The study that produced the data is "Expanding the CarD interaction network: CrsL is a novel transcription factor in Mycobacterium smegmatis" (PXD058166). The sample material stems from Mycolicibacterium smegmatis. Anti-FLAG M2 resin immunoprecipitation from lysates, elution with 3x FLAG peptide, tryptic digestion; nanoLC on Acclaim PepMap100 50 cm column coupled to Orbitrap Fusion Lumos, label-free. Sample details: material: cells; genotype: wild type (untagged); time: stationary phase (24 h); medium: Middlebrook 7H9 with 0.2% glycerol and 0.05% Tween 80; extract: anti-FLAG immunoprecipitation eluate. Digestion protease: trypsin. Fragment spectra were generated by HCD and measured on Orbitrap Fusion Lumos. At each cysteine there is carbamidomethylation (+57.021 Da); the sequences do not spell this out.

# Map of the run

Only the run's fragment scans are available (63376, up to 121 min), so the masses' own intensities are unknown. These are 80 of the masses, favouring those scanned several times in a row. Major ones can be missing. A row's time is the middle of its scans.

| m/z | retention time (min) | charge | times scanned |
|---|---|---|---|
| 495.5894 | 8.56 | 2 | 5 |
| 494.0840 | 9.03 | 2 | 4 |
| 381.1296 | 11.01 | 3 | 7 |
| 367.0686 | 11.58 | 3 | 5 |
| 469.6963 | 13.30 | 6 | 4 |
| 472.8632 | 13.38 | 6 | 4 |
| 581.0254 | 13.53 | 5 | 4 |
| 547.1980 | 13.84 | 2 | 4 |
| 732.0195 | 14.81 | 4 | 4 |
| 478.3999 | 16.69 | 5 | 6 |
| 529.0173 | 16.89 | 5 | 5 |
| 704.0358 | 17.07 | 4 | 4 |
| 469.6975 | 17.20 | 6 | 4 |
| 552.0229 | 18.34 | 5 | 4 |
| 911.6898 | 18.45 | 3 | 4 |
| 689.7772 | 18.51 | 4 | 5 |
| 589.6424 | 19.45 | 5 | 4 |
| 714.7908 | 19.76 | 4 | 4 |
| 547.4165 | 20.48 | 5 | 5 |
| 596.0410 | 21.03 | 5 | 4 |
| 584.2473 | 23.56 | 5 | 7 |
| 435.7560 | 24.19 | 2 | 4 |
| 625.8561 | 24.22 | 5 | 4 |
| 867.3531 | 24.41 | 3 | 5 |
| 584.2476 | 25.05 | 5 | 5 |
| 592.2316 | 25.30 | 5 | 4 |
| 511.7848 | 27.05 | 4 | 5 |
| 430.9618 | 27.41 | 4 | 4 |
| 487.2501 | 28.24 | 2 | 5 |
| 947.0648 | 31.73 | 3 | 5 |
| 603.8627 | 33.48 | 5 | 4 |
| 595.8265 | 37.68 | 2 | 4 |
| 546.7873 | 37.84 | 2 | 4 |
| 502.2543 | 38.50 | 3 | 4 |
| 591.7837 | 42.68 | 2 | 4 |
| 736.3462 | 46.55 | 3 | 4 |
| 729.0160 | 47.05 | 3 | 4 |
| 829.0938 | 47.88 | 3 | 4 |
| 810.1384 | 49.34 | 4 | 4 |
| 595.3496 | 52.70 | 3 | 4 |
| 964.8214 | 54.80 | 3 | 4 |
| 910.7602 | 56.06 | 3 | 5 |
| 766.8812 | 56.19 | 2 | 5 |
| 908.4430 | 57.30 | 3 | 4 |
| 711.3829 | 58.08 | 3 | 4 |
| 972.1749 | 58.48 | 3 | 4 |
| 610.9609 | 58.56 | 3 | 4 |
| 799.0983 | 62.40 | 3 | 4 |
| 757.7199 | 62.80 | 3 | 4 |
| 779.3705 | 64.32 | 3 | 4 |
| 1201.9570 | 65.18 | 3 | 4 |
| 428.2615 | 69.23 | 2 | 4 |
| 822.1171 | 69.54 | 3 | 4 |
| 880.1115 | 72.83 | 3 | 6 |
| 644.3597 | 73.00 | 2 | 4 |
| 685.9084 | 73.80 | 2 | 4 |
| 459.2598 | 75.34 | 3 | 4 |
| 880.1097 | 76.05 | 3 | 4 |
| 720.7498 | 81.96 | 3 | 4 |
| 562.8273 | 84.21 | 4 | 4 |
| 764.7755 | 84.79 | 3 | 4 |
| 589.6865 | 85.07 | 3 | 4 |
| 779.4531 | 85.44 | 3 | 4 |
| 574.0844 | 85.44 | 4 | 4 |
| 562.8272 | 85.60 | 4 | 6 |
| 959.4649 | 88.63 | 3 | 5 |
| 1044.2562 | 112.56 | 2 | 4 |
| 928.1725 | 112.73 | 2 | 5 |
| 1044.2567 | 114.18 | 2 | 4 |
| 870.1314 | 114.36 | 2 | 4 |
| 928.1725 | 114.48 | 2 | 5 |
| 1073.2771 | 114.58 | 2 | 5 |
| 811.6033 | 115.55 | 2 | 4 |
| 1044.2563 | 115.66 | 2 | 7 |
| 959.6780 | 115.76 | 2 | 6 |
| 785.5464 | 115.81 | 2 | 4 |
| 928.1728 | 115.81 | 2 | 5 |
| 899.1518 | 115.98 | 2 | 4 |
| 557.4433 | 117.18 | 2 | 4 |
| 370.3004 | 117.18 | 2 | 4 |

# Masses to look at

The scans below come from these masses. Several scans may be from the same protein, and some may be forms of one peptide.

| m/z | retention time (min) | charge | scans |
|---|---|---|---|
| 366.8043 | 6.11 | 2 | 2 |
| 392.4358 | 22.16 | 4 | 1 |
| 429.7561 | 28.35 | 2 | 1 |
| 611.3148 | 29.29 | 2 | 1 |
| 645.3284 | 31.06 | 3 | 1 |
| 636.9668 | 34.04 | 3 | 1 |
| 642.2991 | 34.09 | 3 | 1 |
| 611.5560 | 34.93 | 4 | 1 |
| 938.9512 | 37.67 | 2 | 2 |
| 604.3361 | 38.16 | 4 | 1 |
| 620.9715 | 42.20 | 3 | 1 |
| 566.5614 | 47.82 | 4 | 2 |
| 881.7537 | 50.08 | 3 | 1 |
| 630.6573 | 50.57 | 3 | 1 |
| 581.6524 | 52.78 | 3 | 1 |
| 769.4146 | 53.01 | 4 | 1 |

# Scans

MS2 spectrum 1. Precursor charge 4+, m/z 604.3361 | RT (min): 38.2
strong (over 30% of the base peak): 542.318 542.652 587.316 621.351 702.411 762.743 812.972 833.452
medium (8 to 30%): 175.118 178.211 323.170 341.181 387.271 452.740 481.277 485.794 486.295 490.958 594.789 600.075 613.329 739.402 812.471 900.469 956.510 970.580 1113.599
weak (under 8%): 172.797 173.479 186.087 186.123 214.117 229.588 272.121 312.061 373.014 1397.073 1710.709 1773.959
Ion assignments: 175.12 [y1]; 272.12 [internal-VGD]; 341.18 [internal-PDK]; 387.27 [y3]; 481.28 [y8^2]; 485.79 [b9^2]; 587.32 [y10^2]; 600.08 [prec-17^4]; 621.35 [b12^2]; 702.41 [y6]; 762.74 [y21^3]; 833.45 [y7]; 900.47 [b17^2]; 970.58 [b9]
ID: KAGYRPALIVGDPDKMSVEVLR
Confidence: probable, 90%

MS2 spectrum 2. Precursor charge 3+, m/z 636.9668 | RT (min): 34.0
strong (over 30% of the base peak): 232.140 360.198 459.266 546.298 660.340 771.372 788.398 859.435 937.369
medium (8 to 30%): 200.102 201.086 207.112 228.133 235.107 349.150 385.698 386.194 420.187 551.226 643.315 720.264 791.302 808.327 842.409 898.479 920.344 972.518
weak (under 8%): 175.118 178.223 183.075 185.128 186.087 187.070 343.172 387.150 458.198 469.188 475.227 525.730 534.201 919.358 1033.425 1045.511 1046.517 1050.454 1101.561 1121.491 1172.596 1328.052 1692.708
Ion assignments: 175.12 [y1]; 183.08 [internal-EA-18]; 185.13 [internal-LA]; 186.09 [internal-AN]; 187.07 [internal-GE]; 200.10 [internal-AQ]; 201.09 [internal-EA]; 207.11 [a2]; 228.13 [internal-VQ]; 232.14 [y2]; 235.11 [b2]; 343.17 [y3-17]; 349.15 [b3]; 360.20 [y3]; 385.70 [y7-18^2]; 386.19 [y7-17^2]; 387.15 [internal-GEAE]; 420.19 [b4]; 459.27 [y4]; 534.20 [b5-17]; 546.30 [y5]; 551.23 [b5]; 643.32 [y6-17]; 660.34 [y6]; 720.26 [b7-17]; 771.37 [y7-17]; 788.40 [y7]; 791.30 [b8-17]; 808.33 [b8]; 842.41 [y8-17]; 859.44 [y8]; 919.36 [b9-18]; 920.34 [b9-17]; 937.37 [b9]; 972.52 [y9]; 1033.43 [b10-17]; 1050.45 [b10]; 1101.56 [y10]; 1121.49 [b11]; 1172.60 [y11]
ID: YANAMGEAELAQNSVQGR
Confidence: secure, 99%

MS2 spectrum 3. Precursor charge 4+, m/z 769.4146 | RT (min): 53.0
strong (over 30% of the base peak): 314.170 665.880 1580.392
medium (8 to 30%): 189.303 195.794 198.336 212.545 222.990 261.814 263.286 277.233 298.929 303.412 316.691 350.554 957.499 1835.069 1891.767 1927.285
Ion assignments: no assignments
ID: unknown

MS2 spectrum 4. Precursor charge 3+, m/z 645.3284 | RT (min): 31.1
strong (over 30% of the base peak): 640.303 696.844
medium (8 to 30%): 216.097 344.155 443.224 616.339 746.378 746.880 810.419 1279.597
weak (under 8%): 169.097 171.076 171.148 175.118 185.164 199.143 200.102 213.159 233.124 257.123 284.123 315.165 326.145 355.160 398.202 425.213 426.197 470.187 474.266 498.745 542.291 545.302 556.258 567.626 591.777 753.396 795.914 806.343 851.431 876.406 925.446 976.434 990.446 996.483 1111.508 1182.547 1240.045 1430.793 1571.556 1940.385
Ion assignments: 169.10 [internal-PA]; 171.15 [internal-VV-28]; 175.12 [y1]; 185.16 [internal-VL-28]; 199.14 [internal-VV]; 200.10 [internal-AQ]; 213.16 [internal-VL]; 216.10 [b3]; 257.12 [internal-GAQ]; 284.12 [internal-PAD]; 326.15 [b4-18]; 344.16 [b4]; 355.16 [internal-PADA]; 425.21 [b5-18]; 426.20 [b5-17]; 443.22 [b5]; 470.19 [internal-PADAD]; 474.27 [y4]; 498.75 [y10^2]; 542.29 [b6]; 545.30 [y5]; 556.26 [y11^2]; 591.78 [y12^2]; 616.34 [y6]; 640.30 [y13^2]; 696.84 [y14^2]; 746.38 [y15^2]; 746.88 [y15^2 M+1]; 753.40 [y7]; 795.91 [y16^2]; 810.42 [y8]; 851.43 [y17-17^2]; 925.45 [y9]; 996.48 [y10]; 1111.51 [y11]; 1182.55 [y12]; 1279.60 [y13]
ID: SGAQVVLPADADGHAAGLER
Confidence: secure, 99%

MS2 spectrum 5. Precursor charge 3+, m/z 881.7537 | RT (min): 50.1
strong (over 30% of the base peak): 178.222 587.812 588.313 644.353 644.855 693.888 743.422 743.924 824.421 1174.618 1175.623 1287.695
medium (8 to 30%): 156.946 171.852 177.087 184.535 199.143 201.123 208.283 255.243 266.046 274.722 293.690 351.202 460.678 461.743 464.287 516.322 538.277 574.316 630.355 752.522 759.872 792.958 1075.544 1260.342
Ion assignments: no assignments
ID: unassigned

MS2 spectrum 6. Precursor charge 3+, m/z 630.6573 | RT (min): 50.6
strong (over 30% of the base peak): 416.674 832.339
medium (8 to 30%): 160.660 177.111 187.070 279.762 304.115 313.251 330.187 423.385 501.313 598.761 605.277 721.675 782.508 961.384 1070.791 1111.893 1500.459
Ion assignments: 187.07 [internal-GE]; 416.67 [y8^2]; 782.51 [b7]; 832.34 [y8]; 961.38 [y9]
ID: KITVLNLFEPGESDDGR
Confidence: uncertain, 60%

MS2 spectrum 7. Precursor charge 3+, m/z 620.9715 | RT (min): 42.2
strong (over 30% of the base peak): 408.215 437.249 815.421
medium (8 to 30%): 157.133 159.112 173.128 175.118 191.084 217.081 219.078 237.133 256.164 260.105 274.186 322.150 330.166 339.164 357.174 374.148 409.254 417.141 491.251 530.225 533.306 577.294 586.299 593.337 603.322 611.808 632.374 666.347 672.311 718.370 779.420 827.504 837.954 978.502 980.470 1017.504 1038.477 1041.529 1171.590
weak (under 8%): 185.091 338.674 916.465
Ion assignments: 175.12 [y1]; 185.09 [internal-PS]; 191.08 [a2]; 217.08 [internal-SE]; 219.08 [b2]; 256.16 [internal-LAA]; 274.19 [y2]; 330.17 [internal-SEL]; 357.17 [internal-PGTT]; 408.22 [y7^2]; 417.14 [b4-18]; 530.23 [b5-18]; 577.29 [y11-18^2]; 586.30 [y11^2]; 718.37 [y6]; 815.42 [y7]; 916.47 [y8]; 1171.59 [y11]
ID: SMSELAAPGTTPSLDEVR
Confidence: probable, 90%

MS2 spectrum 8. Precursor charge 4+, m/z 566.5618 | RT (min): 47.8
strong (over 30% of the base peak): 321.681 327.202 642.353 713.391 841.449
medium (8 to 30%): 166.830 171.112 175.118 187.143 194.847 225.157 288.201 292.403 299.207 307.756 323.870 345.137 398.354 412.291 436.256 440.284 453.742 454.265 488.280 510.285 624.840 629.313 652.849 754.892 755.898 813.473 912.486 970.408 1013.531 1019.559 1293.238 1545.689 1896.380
Ion assignments: 175.12 [y1]; 187.14 [a2]; 288.20 [y2]; 321.68 [y5^2]; 453.74 [b8^2]; 510.29 [b9^2]; 642.35 [y5]; 652.85 [b12^2]; 754.89 [b14^2]; 1019.56 [b9]
ID: TLRPHAETLIDGFGIPEQLR
Confidence: probable, 90%

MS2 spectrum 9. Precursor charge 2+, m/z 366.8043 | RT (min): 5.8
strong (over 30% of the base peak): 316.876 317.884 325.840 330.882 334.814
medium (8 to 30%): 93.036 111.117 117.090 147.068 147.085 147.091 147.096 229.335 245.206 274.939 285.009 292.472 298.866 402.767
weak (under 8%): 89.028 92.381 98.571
Ion assignments: no assignments
ID: unknown

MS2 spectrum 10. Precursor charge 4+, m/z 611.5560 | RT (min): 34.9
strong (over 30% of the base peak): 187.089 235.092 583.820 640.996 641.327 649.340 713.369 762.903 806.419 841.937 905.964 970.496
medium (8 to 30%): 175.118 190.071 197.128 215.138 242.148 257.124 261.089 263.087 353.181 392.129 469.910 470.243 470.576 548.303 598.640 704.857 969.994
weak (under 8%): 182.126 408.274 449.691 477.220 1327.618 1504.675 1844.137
Ion assignments: 175.12 [y1]; 235.09 [a2]; 242.15 [internal-IQ]; 257.12 [internal-QQ]; 261.09 [internal-ME]; 263.09 [b2]; 392.13 [b3]; 548.30 [y9^2]; 583.82 [y10^2]; 649.34 [y11^2]; 704.86 [y12-17^2]; 713.37 [y12^2]; 762.90 [y13^2]; 806.42 [y14^2]; 841.94 [y15^2]; 905.96 [y16^2]; 969.99 [y17^2]; 970.50 [y17^2 M+1]
ID: MMEIQQASVQMAGHSRLEQIR
Confidence: secure, 99%

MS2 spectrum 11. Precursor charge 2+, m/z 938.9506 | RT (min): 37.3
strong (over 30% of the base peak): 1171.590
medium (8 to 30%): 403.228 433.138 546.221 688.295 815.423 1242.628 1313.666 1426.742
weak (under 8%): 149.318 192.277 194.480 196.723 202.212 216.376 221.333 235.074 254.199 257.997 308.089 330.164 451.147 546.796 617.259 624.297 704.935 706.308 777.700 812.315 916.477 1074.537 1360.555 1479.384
Against scan 7, this peptide measures about 15.99 Da heavier. Recurring here: scan 7's y7, y8 and y11. Moved by the same mass: scan 7's b2 to 235.07.
Ion assignments: 235.07 [b2]; 330.16 [internal-SEL]; 403.23 [y3]; 433.14 [b4-18]; 451.15 [b4]; 546.22 [b5-18]; 617.26 [b6-18]; 688.30 [b7-18]; 706.31 [b7]; 815.42 [y7]; 916.48 [y8]; 1074.54 [y10]; 1171.59 [y11]; 1242.63 [y12]; 1313.67 [y13]; 1426.74 [y14]
ID: SM(+15.99)SELAAPGTTPSLDEVR
Confidence: secure, 99%

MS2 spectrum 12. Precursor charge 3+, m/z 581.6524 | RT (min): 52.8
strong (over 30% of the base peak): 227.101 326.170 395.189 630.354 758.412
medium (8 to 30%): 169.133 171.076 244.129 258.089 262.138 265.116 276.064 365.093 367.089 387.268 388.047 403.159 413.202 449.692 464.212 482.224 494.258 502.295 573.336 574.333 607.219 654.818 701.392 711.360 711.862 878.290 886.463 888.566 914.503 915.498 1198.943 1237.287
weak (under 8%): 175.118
Ion assignments: 175.12 [y1]; 265.12 [a2]; 387.27 [y3]; 403.16 [b3-18]; 502.30 [y4]; 573.34 [y5]; 630.35 [y6]; 701.39 [y7]; 758.41 [y8]; 886.46 [b8]; 914.50 [y10]
ID: EYQPVLVGVGAGADVLR
Confidence: secure, 99%

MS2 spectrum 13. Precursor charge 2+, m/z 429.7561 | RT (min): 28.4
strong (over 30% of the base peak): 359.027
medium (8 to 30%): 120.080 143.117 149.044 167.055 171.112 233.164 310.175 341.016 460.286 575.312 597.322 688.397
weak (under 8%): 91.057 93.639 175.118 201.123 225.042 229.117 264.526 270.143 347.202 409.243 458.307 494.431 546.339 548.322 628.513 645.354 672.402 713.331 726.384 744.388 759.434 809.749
Ion assignments: 143.12 [a2]; 171.11 [b2]; 175.12 [y1]; 347.20 [y3]; 460.29 [y4]; 575.31 [y5]; 688.40 [y6]; 759.43 [y7]
ID: VALDIATR
Confidence: secure, 99%

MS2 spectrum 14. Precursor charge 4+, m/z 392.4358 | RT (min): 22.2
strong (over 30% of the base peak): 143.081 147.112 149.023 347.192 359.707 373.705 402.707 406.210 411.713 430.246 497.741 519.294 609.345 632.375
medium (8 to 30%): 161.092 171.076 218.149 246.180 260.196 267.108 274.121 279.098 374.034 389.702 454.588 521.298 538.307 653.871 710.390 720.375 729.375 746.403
Ion assignments: 147.11 [y1]; 218.15 [y2]; 347.19 [y3]; 497.74 [y8^2]
ID: TDQDIHELMHEAK
Confidence: probable, 90%

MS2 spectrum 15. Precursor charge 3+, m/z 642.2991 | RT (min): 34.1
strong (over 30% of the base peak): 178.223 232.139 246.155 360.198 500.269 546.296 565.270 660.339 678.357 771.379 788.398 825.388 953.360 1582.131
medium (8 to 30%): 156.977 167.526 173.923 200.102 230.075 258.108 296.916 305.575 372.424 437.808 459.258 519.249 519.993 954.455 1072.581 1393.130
Against scan 2, the neutral mass is about 16.00 Da heavier. The peaks in common include that scan's y2, y3, y5, y6 and y7. Moved by the same mass: scan 2's b9 to 953.36.
Ion assignments: 232.14 [y2]; 258.11 [internal-GEA]; 360.20 [y3]; 546.30 [y5]; 660.34 [y6]; 788.40 [y7]; 953.36 [b9]
ID: YANAM(+15.99)GEAELAQNSVQGR
Confidence: probable, 90%

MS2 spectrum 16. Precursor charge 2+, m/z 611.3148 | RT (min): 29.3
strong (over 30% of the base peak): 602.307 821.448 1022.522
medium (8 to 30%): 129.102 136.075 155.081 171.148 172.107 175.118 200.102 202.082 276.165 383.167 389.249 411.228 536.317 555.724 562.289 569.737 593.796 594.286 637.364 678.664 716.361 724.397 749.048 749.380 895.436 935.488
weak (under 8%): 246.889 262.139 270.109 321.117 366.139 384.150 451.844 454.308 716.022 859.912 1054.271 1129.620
Ion assignments: 172.11 [a2]; 175.12 [y1]; 200.10 [b2]; 202.08 [internal-SN]; 270.11 [b3-17]; 276.17 [y2]; 383.17 [b4-18]; 384.15 [b4-17]; 389.25 [y3]; 411.23 [y7^2]; 536.32 [y4]; 602.31 [prec-18^2]; 637.36 [y5]; 724.40 [y6]; 821.45 [y7]; 935.49 [y8]; 1022.52 [y9]
ID: QASNPSTFLTR
Confidence: secure, 99%

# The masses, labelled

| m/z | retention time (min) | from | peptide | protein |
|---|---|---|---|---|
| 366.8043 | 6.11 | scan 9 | unknown | - |
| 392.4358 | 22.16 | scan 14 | TDQDIHELMHEAK | Thiamin pyrophosphokinase, catalytic domain protein (A0QYQ8) |
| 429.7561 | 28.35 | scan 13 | VALDIATR | acyl-CoA oxidase (A0R0Q9) |
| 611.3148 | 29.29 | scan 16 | QASNPSTFLTR | Thiamin pyrophosphokinase, catalytic domain protein (A0QYQ8) |
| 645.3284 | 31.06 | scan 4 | SGAQVVLPADADGHAAGLER | Thiamin pyrophosphokinase, catalytic domain protein (A0QYQ8) |
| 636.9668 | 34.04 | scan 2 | YANAMGEAELAQNSVQGR | 35 kDa protein (A0QVU2) |
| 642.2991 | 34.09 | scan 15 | YANAM(+15.99)GEAELAQNSVQGR | 35 kDa protein (A0QVU2) |
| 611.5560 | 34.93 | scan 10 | MMEIQQASVQMAGHSRLEQIR | 35 kDa protein (A0QVU2) |
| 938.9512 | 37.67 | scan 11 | SM(+15.99)SELAAPGTTPSLDEVR | 35 kDa protein (A0QVU2) |
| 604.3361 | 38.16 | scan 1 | KAGYRPALIVGDPDKMSVEVLR | Thiamin pyrophosphokinase, catalytic domain protein (A0QYQ8) |
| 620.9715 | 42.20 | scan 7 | SMSELAAPGTTPSLDEVR | 35 kDa protein (A0QVU2) |
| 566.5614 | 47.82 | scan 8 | TLRPHAETLIDGFGIPEQLR | acyl-CoA oxidase (A0R0Q9) |
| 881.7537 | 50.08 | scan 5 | unknown | - |
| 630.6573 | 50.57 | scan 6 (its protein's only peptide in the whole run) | KITVLNLFEPGESDDGR (uncertain) | Methyltransferase type 11 (I7FLQ9), if the peptide is right (rests on one peptide) |
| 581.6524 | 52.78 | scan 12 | EYQPVLVGVGAGADVLR | Thiamin pyrophosphokinase, catalytic domain protein (A0QYQ8) |
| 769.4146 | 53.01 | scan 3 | unknown | - |

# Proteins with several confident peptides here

- Scans 1, 4, 12, 14 and 16: 5 peptides of Thiamin pyrophosphokinase, catalytic domain protein (MSMEG_3748, A0QYQ8). These scans cover residues 128-140, 205-263 and 314-324 of its 398 residues.
- Scans 2, 7, 10, 11 and 15: 3 peptides of 35 kDa protein (MSMEG_2695, A0QVU2). These scans cover residues 173-190 and 197-235 of its 279 residues.
- Scans 8 and 13: 2 peptides of acyl-CoA oxidase (MSMEG_4474, A0R0Q9). These scans cover residues 295-302 and 608-627 of its 640 residues.